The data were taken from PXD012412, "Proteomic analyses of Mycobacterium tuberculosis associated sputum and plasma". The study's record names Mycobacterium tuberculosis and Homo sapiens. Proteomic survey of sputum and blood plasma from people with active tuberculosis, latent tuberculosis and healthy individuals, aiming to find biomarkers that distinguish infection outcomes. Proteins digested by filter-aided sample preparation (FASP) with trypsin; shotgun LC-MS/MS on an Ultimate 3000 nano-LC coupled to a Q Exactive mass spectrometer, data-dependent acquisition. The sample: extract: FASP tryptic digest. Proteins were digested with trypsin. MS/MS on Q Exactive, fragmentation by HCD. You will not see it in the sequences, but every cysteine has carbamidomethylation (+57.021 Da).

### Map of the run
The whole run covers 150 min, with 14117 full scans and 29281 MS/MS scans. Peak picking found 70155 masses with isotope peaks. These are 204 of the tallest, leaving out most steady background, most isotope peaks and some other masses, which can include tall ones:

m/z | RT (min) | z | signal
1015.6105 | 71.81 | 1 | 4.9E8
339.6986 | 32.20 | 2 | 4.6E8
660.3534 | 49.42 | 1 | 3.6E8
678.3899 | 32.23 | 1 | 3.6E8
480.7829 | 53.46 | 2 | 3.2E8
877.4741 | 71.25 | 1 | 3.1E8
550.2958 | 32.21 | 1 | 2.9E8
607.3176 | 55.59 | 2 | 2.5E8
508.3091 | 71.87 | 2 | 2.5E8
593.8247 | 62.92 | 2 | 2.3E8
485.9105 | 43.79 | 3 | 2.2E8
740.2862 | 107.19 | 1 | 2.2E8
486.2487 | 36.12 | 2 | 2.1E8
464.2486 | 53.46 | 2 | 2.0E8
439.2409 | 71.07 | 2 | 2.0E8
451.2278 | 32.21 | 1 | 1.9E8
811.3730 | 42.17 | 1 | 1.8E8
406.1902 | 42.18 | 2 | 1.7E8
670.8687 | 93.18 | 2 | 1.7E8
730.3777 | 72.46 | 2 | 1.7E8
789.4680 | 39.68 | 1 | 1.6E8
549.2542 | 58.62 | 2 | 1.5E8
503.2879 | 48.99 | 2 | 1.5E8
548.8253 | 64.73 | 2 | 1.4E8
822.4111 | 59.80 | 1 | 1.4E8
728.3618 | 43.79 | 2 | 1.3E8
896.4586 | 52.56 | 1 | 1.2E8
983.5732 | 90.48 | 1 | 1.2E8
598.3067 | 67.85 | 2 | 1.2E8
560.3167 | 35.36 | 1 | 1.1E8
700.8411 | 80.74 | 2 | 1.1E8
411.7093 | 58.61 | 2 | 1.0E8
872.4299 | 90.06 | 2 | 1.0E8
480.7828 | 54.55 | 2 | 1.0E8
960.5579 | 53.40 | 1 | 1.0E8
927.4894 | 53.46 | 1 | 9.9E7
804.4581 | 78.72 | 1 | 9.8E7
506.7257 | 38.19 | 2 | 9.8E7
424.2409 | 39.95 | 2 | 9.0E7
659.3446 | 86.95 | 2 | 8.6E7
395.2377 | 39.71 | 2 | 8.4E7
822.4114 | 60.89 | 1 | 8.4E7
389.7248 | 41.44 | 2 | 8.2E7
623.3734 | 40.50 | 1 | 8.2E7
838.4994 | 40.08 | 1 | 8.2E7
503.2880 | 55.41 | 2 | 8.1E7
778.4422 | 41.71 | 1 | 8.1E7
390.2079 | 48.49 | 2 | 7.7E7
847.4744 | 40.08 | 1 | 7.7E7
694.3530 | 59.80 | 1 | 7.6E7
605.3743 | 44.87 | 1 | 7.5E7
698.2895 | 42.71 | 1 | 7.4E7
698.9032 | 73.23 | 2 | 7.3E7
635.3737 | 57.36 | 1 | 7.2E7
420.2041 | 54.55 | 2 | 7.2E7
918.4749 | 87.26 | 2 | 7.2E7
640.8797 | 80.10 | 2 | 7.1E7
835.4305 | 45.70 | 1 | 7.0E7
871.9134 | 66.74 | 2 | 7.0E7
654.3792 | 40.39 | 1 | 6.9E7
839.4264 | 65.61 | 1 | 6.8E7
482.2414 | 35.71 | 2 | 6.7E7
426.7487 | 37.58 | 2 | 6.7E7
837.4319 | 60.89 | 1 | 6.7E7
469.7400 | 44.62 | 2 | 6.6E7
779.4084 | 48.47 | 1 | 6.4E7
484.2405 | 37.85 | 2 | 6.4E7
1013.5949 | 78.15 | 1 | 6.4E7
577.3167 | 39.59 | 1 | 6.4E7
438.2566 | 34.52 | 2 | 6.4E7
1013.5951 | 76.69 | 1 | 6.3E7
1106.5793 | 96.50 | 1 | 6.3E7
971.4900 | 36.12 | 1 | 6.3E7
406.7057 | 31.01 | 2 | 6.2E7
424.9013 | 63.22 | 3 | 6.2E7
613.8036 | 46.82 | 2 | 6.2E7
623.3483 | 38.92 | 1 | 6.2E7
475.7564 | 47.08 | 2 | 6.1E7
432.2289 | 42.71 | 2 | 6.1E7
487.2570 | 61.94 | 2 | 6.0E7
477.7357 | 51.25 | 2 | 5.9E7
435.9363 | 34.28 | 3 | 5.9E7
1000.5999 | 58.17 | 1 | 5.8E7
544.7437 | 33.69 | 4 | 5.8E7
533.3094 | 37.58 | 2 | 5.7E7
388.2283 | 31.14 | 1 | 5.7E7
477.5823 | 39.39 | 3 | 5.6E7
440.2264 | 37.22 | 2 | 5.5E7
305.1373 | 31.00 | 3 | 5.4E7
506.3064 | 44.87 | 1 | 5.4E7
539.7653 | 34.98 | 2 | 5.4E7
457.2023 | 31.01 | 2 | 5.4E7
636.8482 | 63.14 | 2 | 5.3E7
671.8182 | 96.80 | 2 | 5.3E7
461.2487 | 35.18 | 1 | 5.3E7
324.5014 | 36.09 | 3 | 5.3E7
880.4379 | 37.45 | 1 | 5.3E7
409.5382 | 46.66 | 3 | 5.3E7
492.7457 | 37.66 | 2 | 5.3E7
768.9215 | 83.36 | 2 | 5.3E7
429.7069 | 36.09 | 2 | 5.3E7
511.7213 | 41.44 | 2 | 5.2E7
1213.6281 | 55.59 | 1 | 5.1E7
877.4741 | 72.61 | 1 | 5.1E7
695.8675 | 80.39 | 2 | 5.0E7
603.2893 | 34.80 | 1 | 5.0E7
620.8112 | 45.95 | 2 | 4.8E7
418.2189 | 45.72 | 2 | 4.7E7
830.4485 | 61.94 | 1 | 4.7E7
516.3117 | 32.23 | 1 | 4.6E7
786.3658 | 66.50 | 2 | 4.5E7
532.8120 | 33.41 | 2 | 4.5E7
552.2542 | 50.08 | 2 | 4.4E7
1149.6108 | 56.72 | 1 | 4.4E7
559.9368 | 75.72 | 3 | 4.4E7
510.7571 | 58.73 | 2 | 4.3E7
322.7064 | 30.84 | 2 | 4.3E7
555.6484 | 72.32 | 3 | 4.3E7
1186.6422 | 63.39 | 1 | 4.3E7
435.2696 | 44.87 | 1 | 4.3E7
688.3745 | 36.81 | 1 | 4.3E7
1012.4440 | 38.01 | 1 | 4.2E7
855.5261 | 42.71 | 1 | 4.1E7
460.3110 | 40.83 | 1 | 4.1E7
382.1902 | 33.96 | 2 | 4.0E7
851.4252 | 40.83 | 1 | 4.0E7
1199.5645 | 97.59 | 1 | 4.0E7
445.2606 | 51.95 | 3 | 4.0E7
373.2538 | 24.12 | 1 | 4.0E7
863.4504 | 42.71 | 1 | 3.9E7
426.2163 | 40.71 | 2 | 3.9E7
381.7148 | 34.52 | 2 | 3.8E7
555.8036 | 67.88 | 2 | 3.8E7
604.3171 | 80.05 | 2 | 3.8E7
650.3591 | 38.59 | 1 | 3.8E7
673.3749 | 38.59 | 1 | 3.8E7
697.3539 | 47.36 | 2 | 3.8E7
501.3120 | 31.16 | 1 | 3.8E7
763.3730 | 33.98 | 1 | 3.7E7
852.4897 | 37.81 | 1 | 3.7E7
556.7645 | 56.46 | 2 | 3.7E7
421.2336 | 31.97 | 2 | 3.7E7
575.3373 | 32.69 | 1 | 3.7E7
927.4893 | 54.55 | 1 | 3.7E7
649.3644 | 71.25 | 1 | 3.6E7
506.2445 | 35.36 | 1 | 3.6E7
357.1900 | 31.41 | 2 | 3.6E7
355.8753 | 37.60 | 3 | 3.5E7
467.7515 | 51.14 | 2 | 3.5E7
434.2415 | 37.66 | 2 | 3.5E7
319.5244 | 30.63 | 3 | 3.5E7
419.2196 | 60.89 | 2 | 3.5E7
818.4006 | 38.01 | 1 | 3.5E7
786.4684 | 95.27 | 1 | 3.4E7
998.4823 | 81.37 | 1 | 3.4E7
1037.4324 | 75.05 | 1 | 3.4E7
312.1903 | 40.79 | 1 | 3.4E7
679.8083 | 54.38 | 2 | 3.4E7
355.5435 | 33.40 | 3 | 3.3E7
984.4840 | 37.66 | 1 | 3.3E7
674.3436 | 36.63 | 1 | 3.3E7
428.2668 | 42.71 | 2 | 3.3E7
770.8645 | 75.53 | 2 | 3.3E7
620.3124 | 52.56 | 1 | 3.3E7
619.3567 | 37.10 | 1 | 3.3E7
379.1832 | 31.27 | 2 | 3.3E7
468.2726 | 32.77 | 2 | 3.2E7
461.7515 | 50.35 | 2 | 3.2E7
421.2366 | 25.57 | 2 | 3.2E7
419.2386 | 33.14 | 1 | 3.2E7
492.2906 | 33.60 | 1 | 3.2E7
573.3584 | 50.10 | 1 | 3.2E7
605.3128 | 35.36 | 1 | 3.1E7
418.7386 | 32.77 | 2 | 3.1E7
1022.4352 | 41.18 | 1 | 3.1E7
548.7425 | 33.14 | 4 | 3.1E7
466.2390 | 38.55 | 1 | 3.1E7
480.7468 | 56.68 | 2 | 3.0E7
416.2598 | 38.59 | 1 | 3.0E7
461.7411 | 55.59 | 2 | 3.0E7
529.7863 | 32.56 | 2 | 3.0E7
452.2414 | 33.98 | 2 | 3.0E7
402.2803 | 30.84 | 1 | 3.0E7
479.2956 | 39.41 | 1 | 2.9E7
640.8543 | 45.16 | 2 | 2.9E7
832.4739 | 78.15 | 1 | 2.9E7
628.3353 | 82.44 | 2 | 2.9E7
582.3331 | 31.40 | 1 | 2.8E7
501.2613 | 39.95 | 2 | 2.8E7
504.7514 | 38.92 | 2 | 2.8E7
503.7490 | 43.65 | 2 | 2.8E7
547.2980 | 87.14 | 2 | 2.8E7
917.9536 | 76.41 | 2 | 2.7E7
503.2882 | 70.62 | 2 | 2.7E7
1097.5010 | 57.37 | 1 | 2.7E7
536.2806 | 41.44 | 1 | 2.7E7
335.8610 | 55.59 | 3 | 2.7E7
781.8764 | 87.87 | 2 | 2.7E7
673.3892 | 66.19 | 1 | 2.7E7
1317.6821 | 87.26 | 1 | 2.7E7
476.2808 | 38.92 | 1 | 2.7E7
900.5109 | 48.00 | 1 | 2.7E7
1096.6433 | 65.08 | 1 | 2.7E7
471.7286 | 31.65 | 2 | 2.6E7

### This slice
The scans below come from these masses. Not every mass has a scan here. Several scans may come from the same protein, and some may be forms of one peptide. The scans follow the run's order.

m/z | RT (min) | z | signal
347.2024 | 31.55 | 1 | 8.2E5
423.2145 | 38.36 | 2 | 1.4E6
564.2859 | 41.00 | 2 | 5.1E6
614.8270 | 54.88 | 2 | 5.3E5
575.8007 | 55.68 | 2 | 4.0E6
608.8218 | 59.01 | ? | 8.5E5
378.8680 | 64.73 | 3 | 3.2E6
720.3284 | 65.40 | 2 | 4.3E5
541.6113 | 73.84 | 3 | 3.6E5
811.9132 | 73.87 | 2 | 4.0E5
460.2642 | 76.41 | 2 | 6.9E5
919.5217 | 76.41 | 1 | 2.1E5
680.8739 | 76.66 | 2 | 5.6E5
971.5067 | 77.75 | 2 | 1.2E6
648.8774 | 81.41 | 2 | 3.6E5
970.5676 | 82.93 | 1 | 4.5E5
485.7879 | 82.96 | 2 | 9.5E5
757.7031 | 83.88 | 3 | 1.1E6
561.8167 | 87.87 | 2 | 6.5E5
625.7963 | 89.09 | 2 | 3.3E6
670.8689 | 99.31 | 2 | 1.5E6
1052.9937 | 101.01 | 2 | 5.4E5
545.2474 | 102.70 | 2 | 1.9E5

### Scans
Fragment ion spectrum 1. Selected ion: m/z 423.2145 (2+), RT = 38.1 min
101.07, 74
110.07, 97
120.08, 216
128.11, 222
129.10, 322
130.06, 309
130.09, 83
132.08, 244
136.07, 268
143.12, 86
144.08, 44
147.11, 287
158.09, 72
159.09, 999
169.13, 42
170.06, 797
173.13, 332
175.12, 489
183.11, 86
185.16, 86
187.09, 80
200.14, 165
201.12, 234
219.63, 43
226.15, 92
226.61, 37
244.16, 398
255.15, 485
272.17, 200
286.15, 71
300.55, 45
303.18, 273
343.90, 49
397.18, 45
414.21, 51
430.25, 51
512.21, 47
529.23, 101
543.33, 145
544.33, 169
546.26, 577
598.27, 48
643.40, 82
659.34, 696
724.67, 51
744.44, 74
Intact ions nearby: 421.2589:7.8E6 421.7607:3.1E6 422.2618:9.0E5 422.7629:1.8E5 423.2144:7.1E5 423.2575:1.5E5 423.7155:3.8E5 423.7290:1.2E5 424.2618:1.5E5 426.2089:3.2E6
Putative IDs:
* WIADGQR [95%]
Protein: tRNA (guanine(10)-N(2))-methyltransferase TRMT11 (TRMT11, Q7Z4G4)
Peak annotations: {"101.07": "Imm-Q", "158.09": "y1-NH3", "159.09": "Imm-W", "175.12": "y1", "272.17": "a2", "286.15": "y2-NH3", "303.18": "y2", "414.21": "p-H2O++", "529.23": "y5-NH3", "546.26": "y5", "659.34": "y6"}

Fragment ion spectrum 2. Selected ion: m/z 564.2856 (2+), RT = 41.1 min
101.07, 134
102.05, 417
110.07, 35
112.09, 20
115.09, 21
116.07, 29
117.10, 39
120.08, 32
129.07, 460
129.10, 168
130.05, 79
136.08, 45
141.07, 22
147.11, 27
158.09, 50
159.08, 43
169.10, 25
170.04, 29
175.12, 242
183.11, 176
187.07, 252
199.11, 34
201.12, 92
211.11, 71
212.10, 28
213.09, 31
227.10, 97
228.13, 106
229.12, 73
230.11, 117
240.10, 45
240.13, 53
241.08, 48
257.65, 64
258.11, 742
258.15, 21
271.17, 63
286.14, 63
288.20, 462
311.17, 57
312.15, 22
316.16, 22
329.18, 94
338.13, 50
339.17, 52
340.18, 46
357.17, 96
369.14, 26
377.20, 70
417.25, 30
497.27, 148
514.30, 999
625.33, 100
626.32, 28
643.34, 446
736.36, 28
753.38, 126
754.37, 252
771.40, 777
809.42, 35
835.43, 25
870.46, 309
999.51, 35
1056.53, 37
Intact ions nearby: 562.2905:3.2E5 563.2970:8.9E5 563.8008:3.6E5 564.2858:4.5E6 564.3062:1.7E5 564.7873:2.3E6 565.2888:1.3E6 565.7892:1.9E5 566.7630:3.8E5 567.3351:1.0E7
Putative IDs:
* AGEVQEPELR [99%]
Protein: Zinc-alpha-2-glycoprotein (AZGP1, P25311)
Peak annotations: {"101.07": "a2", "102.05": "Imm-E", "112.09": "Imm-R-NH3", "129.07": "b2", "158.09": "y1-NH3", "159.08": "internal GE-CO", "175.12": "y1", "187.07": "internal GE", "199.11": "internal EP-CO", "201.12": "internal EV-CO", "211.11": "internal EV-H2O", "227.10": "internal EP", "228.13": "internal VQ", "229.12": "internal EV", "230.11": "a3", "240.10": "b3-H2O", "258.11": "b3", "271.17": "y2-NH3", "286.14": "internal GEV", "288.20": "y2", "329.18": "a4", "339.17": "b4-H2O", "340.18": "internal PEL", "357.17": "b4", "377.20": "y6-H2O++", "417.25": "y3", "497.27": "y4-NH3", "514.30": "y4", "625.33": "y5-H2O", "643.34": "y5", "753.38": "y6-H2O", "754.37": "y6-NH3", "771.40": "y6", "870.46": "y7", "999.51": "y8", "1056.53": "y9"}

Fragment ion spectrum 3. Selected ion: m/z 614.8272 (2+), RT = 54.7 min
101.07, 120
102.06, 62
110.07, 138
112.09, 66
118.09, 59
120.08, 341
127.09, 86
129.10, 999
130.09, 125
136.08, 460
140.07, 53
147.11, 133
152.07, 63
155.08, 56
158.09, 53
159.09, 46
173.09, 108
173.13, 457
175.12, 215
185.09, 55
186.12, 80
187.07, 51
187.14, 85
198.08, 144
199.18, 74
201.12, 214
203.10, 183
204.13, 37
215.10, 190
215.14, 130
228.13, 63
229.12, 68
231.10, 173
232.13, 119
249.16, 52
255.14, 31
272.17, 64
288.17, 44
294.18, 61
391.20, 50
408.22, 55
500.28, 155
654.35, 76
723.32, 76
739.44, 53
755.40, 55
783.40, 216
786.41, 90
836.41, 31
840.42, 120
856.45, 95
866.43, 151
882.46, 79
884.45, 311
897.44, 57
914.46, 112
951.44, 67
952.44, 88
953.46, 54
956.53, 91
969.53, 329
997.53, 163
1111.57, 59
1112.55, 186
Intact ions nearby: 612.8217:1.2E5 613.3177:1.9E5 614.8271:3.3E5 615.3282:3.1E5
Putative IDs:
* TELRPGETLNV [99%]
Protein: Complement C3 (C3, P01024)
Peak annotations: {"102.06": "Imm-E", "112.09": "Imm-R-NH3", "118.09": "y1", "203.10": "a2", "215.10": "y2-NH3", "231.10": "b2", "232.13": "y2", "500.28": "b4", "654.35": "b6", "755.40": "a7", "783.40": "b7", "856.45": "a8", "866.43": "b8-H2O", "884.45": "b8", "969.53": "a9", "997.53": "b9", "1111.57": "b10"}

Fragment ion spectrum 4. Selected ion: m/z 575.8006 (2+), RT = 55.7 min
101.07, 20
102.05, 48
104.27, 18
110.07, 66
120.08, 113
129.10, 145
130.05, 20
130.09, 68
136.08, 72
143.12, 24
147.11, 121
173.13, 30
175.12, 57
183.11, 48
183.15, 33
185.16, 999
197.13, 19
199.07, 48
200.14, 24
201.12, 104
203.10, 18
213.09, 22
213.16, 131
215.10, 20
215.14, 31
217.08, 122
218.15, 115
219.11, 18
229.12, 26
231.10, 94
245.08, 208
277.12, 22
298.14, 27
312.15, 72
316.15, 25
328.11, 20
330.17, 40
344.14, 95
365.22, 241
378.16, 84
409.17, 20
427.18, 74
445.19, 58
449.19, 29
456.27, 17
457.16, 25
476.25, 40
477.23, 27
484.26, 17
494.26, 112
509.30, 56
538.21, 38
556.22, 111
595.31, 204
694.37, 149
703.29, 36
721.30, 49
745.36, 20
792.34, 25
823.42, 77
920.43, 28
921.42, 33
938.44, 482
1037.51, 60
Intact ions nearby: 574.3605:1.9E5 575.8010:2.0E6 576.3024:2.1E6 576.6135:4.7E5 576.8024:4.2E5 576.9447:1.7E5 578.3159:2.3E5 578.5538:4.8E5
Putative IDs:
* DEVLVDIGYK [80%]
Peak annotations: {"102.05": "Imm-E", "129.10": "y1-H2O", "130.09": "y1-NH3", "136.08": "Imm-Y", "147.11": "y1", "217.08": "a2", "245.08": "b2", "316.15": "a3", "344.14": "b3", "595.31": "y5", "694.37": "y6", "823.42": "b8-H2O"}

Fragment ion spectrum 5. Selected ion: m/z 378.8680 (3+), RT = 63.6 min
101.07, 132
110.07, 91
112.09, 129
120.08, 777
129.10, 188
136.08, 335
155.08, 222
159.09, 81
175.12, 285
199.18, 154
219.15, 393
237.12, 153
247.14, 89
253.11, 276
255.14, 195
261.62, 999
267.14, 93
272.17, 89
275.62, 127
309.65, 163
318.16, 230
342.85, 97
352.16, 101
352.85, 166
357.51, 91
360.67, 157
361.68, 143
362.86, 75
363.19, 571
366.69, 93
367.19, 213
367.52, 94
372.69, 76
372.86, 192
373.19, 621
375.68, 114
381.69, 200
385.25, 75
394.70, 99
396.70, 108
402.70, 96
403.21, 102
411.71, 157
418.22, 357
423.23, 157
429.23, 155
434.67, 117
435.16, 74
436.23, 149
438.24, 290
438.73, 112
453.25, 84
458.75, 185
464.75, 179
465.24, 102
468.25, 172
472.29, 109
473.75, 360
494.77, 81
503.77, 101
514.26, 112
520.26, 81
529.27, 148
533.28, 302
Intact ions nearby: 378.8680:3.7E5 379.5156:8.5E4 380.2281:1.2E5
Putative IDs: no reliable match

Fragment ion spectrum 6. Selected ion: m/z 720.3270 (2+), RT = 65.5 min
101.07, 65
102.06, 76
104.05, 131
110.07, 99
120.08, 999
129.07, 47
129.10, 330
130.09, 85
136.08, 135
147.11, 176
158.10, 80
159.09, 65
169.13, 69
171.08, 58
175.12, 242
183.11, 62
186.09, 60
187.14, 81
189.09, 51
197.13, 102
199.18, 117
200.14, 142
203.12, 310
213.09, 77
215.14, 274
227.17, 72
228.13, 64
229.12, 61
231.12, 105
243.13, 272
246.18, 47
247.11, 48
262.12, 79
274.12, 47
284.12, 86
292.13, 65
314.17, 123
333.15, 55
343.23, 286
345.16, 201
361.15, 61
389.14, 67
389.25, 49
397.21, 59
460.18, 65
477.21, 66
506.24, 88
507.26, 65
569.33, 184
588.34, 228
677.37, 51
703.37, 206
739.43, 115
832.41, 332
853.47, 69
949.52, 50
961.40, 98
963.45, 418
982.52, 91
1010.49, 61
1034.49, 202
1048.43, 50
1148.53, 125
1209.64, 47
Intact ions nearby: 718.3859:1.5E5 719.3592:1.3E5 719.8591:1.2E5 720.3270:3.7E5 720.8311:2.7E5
Putative IDs:
* SGFNAMEDAQTLR [99%]
Protein: Annexin A4 (ANXA4, P09525)
Peak annotations: {"101.07": "Imm-Q", "102.06": "Imm-E", "104.05": "Imm-M", "120.08": "Imm-F", "175.12": "y1", "274.12": "b3-H2O", "292.13": "b3", "333.15": "internal FNA", "389.14": "b4-NH3", "389.25": "y3", "460.18": "b5-NH3", "477.21": "b5", "588.34": "y5", "703.37": "y6", "832.41": "y7", "963.45": "y8", "1034.49": "y9", "1148.53": "y10"}

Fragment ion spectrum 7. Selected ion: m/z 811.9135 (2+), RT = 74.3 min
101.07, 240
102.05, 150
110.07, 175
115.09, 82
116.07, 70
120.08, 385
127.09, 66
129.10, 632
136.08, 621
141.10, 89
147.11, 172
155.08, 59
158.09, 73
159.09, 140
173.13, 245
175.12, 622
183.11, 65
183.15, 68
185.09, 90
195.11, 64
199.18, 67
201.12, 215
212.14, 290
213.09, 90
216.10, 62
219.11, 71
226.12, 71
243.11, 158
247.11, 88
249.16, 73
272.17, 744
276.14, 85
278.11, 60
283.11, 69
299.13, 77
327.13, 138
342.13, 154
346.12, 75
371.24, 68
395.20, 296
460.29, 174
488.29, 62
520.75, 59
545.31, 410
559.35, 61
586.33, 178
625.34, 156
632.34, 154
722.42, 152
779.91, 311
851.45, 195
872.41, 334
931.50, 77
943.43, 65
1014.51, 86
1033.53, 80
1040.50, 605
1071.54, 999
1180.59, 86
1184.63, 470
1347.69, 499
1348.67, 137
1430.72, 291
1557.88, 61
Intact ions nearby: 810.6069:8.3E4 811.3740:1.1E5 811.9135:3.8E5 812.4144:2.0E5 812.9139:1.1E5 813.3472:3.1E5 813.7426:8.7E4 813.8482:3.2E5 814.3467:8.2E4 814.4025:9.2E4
Putative IDs:
* KM[Oxidation]YLGYEYVTAIR [99%]
Protein: Serotransferrin (TF, P02787)
Peak annotations: {"102.05": "Imm-E", "136.08": "Imm-Y", "158.09": "y1-NH3", "175.12": "y1", "212.14": "b2-CH4SO", "276.14": "b2", "460.29": "y4", "488.29": "b4-CH4SO", "545.31": "b5-CH4SO", "559.35": "y5", "722.42": "y6", "779.91": "p-CH4SO++", "851.45": "y7", "1014.51": "y8", "1071.54": "y9", "1184.63": "y10", "1347.69": "y11", "1430.72": "y12-CH4SO"}

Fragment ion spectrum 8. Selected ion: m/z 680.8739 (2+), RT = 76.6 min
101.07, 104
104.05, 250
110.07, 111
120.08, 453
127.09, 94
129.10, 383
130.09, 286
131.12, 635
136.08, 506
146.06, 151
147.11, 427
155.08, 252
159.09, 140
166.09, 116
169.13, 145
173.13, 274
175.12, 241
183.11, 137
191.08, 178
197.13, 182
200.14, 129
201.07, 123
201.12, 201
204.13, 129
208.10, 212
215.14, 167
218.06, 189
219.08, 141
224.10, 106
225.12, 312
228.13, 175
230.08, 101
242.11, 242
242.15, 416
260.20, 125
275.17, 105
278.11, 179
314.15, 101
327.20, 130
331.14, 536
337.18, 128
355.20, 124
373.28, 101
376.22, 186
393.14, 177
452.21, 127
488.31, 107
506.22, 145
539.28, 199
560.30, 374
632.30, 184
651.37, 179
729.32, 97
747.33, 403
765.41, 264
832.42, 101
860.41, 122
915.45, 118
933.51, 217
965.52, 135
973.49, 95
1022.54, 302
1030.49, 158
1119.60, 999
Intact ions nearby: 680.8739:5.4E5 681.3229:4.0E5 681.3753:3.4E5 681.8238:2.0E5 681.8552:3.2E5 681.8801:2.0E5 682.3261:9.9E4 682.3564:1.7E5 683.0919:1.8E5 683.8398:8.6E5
Putative IDs:
* IQPGSINYDLLK [99%]
Protein: Plastin-2 (LCP1, P13796)
Peak annotations: {"101.07": "Imm-Q", "129.10": "y1-H2O", "130.09": "y1-NH3", "136.08": "Imm-Y", "147.11": "y1", "224.10": "internal PGS-H2O", "225.12": "b2-NH3", "242.11": "internal PGS", "242.15": "b2", "260.20": "y2", "355.20": "internal PGSI", "373.28": "y3", "393.14": "internal NYD", "488.31": "y4", "506.22": "internal INYD", "560.30": "y10++", "632.30": "internal PGSINY", "651.37": "y5", "765.41": "y6", "965.52": "y8", "1022.54": "y9", "1119.60": "y10"}

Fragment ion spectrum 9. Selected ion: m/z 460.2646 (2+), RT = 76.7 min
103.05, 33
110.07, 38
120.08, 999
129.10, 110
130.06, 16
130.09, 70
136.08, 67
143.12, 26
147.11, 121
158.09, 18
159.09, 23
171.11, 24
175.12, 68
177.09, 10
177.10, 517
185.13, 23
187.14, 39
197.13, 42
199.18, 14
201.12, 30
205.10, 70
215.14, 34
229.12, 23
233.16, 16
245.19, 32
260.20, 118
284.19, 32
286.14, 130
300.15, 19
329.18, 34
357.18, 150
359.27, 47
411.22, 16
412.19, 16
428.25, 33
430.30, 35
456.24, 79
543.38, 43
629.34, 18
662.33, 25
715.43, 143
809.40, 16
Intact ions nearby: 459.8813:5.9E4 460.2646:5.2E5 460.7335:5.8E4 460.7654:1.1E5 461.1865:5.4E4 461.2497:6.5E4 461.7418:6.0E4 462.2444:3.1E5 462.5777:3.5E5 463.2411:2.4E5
Putative IDs:
* GFGDLAVLK [99%]
Protein: Unconventional myosin-If (MYO1F, O00160) (or a close relative)
Peak annotations: {"120.08": "Imm-F", "129.10": "y1-H2O", "130.09": "y1-NH3", "143.12": "internal AV-CO", "147.11": "y1", "171.11": "internal AV", "177.10": "a2", "185.13": "internal LA", "201.12": "internal DL-CO", "205.10": "b2", "229.12": "internal DL", "260.20": "y2", "284.19": "internal LAV", "286.14": "internal GDL", "300.15": "internal DLA", "357.18": "internal GDLA", "359.27": "y3", "430.30": "y4", "543.38": "y5", "715.43": "y7"}

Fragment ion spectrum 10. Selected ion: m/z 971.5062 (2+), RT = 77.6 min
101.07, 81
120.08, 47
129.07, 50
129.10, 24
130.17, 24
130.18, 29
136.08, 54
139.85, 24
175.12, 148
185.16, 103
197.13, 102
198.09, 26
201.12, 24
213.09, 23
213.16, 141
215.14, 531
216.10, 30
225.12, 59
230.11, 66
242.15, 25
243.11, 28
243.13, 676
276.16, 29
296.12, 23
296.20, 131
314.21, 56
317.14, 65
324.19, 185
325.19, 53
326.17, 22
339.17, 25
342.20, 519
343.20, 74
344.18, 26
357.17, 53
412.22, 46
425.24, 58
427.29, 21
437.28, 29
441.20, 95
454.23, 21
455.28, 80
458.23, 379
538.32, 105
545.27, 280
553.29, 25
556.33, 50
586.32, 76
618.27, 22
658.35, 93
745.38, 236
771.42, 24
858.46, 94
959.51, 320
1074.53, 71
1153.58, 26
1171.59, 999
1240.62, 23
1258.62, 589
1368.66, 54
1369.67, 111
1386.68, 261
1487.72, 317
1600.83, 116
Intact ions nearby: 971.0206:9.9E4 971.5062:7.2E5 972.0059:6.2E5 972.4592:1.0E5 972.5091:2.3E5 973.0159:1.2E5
Putative IDs:
* EIVMTQSPPTLSLSPGER [90%]
Peak annotations: {"101.07": "Imm-Q", "175.12": "y1", "185.16": "internal IV-CO", "198.09": "internal QS-H2O", "201.12": "internal LS", "213.16": "internal IV", "215.14": "a2", "216.10": "internal QS", "225.12": "b2-H2O", "230.11": "internal TQ", "243.13": "b2", "314.21": "a3", "317.14": "internal TQS", "324.19": "b3-H2O", "342.20": "b3", "441.20": "y4-NH3", "458.23": "y4", "545.27": "y5", "658.35": "y6", "745.38": "y7", "858.46": "y8", "959.51": "y9"}

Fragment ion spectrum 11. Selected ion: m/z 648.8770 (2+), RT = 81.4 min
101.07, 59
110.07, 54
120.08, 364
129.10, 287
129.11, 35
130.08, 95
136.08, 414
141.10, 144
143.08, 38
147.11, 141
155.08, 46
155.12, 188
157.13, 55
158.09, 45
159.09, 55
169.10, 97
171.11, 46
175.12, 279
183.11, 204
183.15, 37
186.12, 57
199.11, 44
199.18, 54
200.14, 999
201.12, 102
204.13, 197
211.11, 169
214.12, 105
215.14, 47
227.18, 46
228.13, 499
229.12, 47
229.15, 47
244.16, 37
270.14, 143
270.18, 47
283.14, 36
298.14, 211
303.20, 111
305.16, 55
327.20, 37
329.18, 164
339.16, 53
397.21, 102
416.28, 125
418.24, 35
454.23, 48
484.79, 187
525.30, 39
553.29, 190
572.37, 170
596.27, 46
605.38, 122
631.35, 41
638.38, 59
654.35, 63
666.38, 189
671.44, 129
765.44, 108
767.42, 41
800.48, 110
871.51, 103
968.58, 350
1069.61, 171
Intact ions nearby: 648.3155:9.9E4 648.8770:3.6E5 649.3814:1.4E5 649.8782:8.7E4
Putative IDs: unassigned

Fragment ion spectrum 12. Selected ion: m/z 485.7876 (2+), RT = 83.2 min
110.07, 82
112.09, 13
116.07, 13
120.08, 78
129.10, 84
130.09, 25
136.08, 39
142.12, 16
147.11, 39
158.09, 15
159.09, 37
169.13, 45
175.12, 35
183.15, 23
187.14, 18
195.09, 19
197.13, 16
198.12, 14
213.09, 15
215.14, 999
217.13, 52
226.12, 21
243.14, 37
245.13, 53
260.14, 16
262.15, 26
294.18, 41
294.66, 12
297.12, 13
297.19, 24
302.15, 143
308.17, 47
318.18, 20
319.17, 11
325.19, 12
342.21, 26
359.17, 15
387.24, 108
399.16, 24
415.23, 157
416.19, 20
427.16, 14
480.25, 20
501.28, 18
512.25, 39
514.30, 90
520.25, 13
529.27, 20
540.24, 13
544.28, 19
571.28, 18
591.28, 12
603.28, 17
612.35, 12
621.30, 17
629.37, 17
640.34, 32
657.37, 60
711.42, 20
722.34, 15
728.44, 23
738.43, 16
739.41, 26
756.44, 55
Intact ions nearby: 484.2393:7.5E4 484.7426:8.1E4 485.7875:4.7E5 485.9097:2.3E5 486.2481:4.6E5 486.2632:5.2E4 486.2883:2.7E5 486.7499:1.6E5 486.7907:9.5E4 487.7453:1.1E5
Putative IDs:
* KNPFGLVPV [95%]
Protein: Glutathione S-transferase omega-1 (GSTO1, P78417)
Peak annotations: {"120.08": "Imm-F", "197.13": "y2-H2O", "215.14": "y2", "217.13": "internal PF-CO", "226.12": "b2-NH3", "243.14": "b2", "245.13": "internal PF", "302.15": "internal PFG", "318.18": "internal FGL", "359.17": "internal NPF", "415.23": "internal PFGL", "416.19": "internal NPFG", "514.30": "internal PFGLV", "544.28": "b5", "629.37": "a6", "640.34": "b6-NH3", "657.37": "b6", "728.44": "a7", "738.43": "b7-H2O", "739.41": "b7-NH3", "756.44": "b7"}

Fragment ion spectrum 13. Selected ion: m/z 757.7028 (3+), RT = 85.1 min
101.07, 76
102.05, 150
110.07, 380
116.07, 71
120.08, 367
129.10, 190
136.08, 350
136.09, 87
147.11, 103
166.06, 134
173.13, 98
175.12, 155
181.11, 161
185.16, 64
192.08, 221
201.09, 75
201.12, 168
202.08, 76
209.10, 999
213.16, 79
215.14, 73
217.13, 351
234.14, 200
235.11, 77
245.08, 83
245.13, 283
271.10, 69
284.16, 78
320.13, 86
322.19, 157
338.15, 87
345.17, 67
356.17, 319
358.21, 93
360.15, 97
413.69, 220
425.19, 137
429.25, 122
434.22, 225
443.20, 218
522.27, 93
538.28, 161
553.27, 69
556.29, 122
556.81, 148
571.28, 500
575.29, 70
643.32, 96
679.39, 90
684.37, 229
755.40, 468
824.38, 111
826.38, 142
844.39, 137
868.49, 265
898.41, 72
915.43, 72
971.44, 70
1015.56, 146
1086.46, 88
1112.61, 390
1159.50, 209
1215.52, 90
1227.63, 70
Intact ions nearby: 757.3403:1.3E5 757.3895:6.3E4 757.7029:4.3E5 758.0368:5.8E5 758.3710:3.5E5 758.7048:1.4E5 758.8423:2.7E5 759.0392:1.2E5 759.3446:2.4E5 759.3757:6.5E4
Putative IDs:
* AHFSISNSAEDPFIAIHAESK [99%]
Protein: Alpha-amylase 1A (AMY1A, P0DUB6) (or a close relative)
Peak annotations: {"102.05": "Imm-E", "110.07": "Imm-H", "120.08": "Imm-F", "129.10": "y1-H2O", "147.11": "y1", "173.13": "internal SI-CO", "181.11": "a2", "201.09": "internal AE", "201.12": "internal SI", "202.08": "internal SN", "209.10": "b2", "217.13": "internal PF-CO", "234.14": "y2", "235.11": "internal FS", "245.08": "internal ED", "245.13": "internal PF", "320.13": "internal HAE-H2O", "322.19": "internal AIH", "338.15": "internal HAE", "345.17": "y3-H2O", "356.17": "b3", "358.21": "internal PFI", "360.15": "internal DPF", "413.69": "b8-H2O++", "425.19": "b4-H2O", "429.25": "internal PFIA", "434.22": "y4", "443.20": "b4", "538.28": "b5-H2O", "553.27": "y5-H2O", "556.29": "b5", "556.81": "y10++", "571.28": "y5", "643.32": "b6", "679.39": "internal PFIAIH", "684.37": "y6", "755.40": "y7", "826.38": "b8-H2O", "844.39": "b8", "868.49": "y8", "898.41": "b9-NH3", "915.43": "b9", "1015.56": "y9", "1112.61": "y10", "1159.50": "b11", "1227.63": "y11"}

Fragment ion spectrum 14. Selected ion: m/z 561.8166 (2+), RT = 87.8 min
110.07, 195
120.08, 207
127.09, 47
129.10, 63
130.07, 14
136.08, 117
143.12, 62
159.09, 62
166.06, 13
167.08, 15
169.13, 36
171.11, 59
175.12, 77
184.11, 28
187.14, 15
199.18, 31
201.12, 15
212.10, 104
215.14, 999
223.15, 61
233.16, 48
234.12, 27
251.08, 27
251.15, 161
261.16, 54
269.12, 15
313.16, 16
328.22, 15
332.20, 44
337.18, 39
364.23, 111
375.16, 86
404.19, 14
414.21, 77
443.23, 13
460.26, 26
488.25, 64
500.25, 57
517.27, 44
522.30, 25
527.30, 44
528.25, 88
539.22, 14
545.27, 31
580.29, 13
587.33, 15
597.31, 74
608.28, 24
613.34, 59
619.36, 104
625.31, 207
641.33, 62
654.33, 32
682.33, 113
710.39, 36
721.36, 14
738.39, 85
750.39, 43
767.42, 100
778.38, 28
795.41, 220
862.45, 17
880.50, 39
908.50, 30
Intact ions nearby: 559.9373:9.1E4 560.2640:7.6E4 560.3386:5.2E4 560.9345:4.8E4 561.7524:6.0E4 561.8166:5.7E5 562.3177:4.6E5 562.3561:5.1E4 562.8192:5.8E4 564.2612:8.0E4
Putative IDs:
* LGPNYLHIPV [40%]
Protein: Catalase (CAT, P04040), if the peptide is right
Peak annotations: {"110.07": "Imm-H", "136.08": "Imm-Y", "143.12": "a2", "171.11": "b2", "184.11": "internal PN-CO", "212.10": "internal PN", "215.14": "y2", "223.15": "internal LH-CO", "251.15": "internal LH", "269.12": "internal GPN", "328.22": "y3", "364.23": "internal LHI", "375.16": "internal PNY", "414.21": "internal YLH", "488.25": "internal PNYL", "517.27": "a5", "527.30": "internal YLHI", "528.25": "internal NYLH", "545.27": "b5", "625.31": "internal PNYLH", "641.33": "b6-NH3", "738.39": "internal PNYLHI", "767.42": "a7", "778.38": "b7-NH3", "795.41": "b7", "880.50": "a8", "908.50": "b8"}

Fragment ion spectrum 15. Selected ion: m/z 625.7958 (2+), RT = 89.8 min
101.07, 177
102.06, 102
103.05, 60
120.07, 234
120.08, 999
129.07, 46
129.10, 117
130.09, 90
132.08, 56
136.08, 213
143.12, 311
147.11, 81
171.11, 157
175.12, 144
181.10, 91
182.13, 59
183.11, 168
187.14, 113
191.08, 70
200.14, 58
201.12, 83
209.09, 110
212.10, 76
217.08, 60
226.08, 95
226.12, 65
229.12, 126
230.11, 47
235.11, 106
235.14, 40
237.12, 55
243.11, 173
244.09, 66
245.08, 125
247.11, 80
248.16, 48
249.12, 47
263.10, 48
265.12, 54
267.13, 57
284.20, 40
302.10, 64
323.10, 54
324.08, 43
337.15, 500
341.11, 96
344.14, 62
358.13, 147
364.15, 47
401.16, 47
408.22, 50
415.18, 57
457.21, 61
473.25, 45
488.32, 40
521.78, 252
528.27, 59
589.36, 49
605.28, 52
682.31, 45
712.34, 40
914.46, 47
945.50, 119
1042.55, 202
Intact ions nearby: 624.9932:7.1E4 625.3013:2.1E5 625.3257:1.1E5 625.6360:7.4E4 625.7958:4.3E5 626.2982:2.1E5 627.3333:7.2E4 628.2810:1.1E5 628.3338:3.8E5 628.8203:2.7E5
Putative IDs:
* GLIDEVNQDFT [75%]
Protein: Fibrinogen alpha chain (FGA, P02671), if the peptide is right
Peak annotations: {"101.07": "Imm-Q", "102.06": "y1-H2O", "120.07": "y1", "120.08": "Imm-F", "143.12": "a2", "171.11": "b2", "249.12": "y2-H2O", "267.13": "y2", "284.20": "b3", "344.14": "internal DEV", "364.15": "y3-H2O", "528.27": "b5"}

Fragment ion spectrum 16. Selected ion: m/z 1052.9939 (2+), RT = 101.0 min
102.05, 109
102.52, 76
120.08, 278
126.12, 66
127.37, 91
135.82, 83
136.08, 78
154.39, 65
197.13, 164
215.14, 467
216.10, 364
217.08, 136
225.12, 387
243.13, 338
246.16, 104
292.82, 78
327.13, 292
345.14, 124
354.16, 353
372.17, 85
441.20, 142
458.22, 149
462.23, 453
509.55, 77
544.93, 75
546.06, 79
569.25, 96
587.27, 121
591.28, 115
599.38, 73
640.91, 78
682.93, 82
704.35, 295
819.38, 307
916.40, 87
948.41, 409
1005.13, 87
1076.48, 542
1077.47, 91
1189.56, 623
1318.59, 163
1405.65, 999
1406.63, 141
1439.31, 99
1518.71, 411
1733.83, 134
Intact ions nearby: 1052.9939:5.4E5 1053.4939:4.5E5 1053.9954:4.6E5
Putative IDs:
* ELESQISELQEDLESERA [99%]
Protein: Myosin-9 (MYH9, P35579)
Peak annotations: {"102.05": "a1", "215.14": "a2", "216.10": "internal SQ", "217.08": "internal ES", "225.12": "b2-H2O", "243.13": "b2", "246.16": "y2", "327.13": "internal ESQ-H2O", "345.14": "internal ESQ", "354.16": "b3-H2O", "372.17": "b3", "441.20": "b4-H2O", "458.22": "internal LESQ", "462.23": "y4", "569.25": "b5-H2O", "587.27": "b5", "591.28": "y5", "704.35": "y6", "819.38": "y7", "948.41": "y8", "1076.48": "y9", "1189.56": "y10", "1318.59": "y11", "1405.65": "y12", "1518.71": "y13", "1733.83": "y15"}

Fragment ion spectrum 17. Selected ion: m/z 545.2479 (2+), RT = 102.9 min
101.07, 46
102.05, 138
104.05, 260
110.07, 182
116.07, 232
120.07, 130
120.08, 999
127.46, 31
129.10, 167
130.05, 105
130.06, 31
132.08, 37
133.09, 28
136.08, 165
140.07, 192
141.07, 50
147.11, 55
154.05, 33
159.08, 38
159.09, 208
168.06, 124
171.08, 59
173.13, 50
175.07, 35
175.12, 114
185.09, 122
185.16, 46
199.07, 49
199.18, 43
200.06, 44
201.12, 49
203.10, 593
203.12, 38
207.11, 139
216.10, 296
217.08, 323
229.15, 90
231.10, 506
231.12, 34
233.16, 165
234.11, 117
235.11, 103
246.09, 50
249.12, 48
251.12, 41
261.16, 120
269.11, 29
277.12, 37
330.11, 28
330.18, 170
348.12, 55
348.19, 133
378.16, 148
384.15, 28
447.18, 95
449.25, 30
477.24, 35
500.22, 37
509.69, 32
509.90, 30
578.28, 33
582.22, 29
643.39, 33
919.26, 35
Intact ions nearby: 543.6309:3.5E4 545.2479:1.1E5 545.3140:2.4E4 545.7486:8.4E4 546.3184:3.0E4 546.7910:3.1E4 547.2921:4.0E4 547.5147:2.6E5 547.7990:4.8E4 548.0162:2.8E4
Putative IDs:
* TEFLSFMNT [98%]
Protein: Protein S100-A11 (S100A11, P31949)
Peak annotations: {"102.05": "y1-H2O", "104.05": "Imm-M", "120.07": "y1", "120.08": "Imm-F", "173.13": "internal LS-CO", "201.12": "internal LS", "203.10": "a2", "207.11": "internal SF-CO", "216.10": "y2-H2O", "217.08": "y2-NH3", "231.10": "b2", "233.16": "internal FL-CO", "234.11": "y2", "235.11": "internal SF", "246.09": "internal MN", "249.12": "internal EF-CO", "261.16": "internal FL", "277.12": "internal EF", "330.18": "internal FLS-H2O", "348.12": "y3-NH3", "348.19": "internal FLS", "378.16": "b3", "578.28": "b5", "582.22": "y5-NH3"}

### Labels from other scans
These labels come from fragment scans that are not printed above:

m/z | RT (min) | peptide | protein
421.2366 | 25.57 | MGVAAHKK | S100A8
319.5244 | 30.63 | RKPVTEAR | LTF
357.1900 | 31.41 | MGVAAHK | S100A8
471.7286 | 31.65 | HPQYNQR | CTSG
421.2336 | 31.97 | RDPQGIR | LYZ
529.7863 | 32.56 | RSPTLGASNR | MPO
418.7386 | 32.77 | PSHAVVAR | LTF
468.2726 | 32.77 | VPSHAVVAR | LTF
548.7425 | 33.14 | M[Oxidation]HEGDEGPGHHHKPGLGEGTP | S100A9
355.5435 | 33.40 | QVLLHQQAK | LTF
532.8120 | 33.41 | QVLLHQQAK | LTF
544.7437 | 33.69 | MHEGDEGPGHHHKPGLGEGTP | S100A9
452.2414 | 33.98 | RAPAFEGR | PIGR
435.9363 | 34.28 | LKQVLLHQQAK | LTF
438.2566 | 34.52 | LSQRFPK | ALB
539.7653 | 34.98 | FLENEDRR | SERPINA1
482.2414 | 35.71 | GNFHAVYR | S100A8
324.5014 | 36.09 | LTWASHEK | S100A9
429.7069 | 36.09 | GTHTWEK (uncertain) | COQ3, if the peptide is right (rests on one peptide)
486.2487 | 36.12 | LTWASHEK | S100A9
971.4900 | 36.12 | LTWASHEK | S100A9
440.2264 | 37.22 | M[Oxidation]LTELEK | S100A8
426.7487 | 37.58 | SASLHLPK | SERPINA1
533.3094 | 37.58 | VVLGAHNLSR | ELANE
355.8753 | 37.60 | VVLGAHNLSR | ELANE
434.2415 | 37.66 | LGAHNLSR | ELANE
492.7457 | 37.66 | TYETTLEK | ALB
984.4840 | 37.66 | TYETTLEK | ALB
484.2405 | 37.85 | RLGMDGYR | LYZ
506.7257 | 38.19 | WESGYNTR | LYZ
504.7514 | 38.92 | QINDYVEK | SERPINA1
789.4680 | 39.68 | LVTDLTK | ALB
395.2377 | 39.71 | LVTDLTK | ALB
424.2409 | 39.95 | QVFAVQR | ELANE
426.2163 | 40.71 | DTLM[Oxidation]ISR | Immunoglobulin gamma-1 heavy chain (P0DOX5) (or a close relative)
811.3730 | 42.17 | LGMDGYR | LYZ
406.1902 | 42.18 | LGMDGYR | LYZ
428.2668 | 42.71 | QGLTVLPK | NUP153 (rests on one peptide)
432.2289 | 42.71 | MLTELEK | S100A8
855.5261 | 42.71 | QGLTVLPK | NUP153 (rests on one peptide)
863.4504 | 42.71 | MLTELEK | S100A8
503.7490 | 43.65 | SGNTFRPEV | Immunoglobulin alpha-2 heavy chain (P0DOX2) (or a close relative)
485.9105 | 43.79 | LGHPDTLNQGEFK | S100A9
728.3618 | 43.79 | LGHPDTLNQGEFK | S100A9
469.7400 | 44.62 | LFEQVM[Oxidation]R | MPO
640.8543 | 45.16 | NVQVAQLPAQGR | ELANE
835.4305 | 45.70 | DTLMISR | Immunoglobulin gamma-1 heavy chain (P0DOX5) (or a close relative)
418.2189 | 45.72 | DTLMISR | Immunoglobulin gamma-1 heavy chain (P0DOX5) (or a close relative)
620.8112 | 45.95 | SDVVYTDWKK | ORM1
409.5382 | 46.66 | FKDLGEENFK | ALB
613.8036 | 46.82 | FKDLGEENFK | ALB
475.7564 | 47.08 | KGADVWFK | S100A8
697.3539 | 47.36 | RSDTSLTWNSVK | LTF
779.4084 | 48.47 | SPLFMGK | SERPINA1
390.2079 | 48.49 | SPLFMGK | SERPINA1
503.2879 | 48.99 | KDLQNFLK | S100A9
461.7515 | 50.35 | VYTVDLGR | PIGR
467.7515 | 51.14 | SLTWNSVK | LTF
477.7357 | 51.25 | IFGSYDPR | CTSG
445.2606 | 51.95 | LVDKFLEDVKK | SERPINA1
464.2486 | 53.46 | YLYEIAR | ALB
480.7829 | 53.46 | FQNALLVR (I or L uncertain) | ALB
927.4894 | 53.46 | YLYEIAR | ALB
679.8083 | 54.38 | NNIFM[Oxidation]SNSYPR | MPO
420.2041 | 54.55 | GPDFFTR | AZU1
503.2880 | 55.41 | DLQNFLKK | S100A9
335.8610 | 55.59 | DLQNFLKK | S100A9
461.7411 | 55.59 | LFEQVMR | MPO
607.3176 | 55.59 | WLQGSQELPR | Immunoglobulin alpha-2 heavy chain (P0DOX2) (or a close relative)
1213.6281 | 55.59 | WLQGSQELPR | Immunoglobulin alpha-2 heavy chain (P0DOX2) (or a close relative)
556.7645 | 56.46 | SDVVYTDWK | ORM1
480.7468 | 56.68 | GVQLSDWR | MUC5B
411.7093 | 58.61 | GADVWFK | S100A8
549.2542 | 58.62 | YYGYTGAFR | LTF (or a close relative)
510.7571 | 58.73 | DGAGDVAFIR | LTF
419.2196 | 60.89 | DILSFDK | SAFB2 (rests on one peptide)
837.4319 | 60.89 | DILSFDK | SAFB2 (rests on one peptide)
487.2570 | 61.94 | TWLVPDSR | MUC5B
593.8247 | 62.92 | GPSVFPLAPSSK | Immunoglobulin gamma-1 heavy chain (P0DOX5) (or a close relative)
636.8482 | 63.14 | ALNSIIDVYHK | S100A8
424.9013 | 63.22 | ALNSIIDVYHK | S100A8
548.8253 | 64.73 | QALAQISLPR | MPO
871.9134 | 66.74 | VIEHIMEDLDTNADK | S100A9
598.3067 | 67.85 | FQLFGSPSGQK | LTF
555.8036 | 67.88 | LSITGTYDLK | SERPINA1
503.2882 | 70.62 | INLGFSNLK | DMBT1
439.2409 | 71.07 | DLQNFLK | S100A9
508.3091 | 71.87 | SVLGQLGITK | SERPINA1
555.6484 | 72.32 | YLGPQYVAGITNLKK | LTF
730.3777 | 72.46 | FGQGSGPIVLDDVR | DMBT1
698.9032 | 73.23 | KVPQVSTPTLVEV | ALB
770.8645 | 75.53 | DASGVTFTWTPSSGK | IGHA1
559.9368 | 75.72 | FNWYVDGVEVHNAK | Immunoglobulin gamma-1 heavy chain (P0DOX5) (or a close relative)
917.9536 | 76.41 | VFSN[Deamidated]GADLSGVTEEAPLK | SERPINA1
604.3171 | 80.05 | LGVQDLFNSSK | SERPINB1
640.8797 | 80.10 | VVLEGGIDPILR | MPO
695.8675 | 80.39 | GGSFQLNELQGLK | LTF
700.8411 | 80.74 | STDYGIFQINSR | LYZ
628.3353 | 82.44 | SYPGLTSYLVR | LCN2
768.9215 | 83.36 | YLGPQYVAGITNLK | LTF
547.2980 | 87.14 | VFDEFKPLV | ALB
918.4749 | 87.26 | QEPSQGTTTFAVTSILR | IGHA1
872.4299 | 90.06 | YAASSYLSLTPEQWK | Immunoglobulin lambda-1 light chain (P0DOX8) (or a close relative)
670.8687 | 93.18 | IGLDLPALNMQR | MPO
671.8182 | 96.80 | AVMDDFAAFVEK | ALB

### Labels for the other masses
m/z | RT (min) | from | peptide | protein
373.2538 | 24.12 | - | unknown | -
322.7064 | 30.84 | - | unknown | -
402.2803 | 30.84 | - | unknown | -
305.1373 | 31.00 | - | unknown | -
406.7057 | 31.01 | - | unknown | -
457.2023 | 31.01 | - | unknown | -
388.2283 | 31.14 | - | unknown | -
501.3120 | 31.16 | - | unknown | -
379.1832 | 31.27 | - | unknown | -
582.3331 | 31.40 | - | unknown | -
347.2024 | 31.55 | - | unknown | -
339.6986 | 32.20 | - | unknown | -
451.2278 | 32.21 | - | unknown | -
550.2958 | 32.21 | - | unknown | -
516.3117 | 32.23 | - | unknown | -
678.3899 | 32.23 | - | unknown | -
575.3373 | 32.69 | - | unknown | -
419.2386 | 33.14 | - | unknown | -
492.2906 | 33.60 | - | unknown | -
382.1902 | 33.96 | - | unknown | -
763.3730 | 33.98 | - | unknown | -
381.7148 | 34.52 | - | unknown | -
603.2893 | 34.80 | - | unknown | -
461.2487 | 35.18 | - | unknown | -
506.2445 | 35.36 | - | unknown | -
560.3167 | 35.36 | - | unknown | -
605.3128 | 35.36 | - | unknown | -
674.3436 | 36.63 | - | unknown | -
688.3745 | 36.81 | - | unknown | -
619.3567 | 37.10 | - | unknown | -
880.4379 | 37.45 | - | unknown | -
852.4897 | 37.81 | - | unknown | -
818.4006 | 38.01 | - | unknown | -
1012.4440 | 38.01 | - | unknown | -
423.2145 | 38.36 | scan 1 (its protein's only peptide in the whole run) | WIADGQR | TRMT11 (rests on one peptide)
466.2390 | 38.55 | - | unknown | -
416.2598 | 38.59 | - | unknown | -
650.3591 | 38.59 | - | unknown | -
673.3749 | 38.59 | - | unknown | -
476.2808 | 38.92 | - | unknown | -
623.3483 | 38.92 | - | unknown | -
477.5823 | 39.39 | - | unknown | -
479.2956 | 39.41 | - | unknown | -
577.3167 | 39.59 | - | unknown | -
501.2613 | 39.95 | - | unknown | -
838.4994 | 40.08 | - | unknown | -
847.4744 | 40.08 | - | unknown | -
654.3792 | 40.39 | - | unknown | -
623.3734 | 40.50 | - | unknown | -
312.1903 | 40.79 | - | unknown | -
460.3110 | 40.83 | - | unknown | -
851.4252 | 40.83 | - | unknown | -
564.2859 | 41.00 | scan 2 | AGEVQEPELR | AZGP1
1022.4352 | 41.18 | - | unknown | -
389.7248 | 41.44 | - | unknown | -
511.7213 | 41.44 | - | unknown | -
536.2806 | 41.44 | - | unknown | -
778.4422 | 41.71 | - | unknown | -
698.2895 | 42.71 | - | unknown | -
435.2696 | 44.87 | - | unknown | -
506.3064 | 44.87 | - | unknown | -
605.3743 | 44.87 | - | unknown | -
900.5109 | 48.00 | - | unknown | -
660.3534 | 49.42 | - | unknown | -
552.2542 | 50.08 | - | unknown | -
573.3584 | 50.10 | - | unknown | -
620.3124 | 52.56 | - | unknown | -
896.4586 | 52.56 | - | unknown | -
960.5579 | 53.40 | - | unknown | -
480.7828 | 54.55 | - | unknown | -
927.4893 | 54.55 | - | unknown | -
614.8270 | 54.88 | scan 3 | TELRPGETLNV | C3
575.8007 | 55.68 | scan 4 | DEVLVDIGYK (uncertain) | -
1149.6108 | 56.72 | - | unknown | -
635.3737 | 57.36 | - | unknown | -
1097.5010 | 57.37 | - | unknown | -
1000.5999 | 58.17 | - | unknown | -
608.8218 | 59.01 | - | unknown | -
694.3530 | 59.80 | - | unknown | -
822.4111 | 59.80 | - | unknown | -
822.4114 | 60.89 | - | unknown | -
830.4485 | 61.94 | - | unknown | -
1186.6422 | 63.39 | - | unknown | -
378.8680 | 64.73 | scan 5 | unknown | -
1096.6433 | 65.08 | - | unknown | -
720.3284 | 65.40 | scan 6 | SGFNAMEDAQTLR | ANXA4
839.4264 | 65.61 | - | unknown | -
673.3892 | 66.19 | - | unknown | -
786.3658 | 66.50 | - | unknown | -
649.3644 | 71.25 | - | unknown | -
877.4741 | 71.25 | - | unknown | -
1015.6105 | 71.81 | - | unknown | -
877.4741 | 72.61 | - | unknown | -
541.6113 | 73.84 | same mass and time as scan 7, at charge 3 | KM[Oxidation]YLGYEYVTAIR | TF
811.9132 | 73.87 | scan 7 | KM[Oxidation]YLGYEYVTAIR | TF
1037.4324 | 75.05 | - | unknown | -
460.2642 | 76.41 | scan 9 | GFGDLAVLK | MYO1F (or a close relative)
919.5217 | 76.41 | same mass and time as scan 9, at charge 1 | GFGDLAVLK | MYO1F (or a close relative)
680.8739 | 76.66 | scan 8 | IQPGSINYDLLK | LCP1
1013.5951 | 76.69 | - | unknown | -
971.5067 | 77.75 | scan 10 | EIVMTQSPPTLSLSPGER | -
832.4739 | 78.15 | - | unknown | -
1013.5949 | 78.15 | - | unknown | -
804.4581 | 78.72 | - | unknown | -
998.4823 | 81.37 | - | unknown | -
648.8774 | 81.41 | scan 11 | unknown | -
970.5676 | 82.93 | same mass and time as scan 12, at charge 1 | KNPFGLVPV | GSTO1
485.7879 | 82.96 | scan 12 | KNPFGLVPV | GSTO1
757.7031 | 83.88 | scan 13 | AHFSISNSAEDPFIAIHAESK | AMY1A (or a close relative)
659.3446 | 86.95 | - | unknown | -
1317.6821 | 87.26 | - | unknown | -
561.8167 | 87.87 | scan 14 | LGPNYLHIPV (only a guess) | CAT, if the peptide is right
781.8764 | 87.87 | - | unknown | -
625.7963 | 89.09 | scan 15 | GLIDEVNQDFT (uncertain) | FGA, if the peptide is right
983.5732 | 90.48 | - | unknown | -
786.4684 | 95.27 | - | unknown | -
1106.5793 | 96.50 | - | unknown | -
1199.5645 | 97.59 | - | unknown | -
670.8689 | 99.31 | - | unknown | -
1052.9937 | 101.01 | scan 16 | ELESQISELQEDLESERA | MYH9
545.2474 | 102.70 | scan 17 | TEFLSFMNT | S100A11
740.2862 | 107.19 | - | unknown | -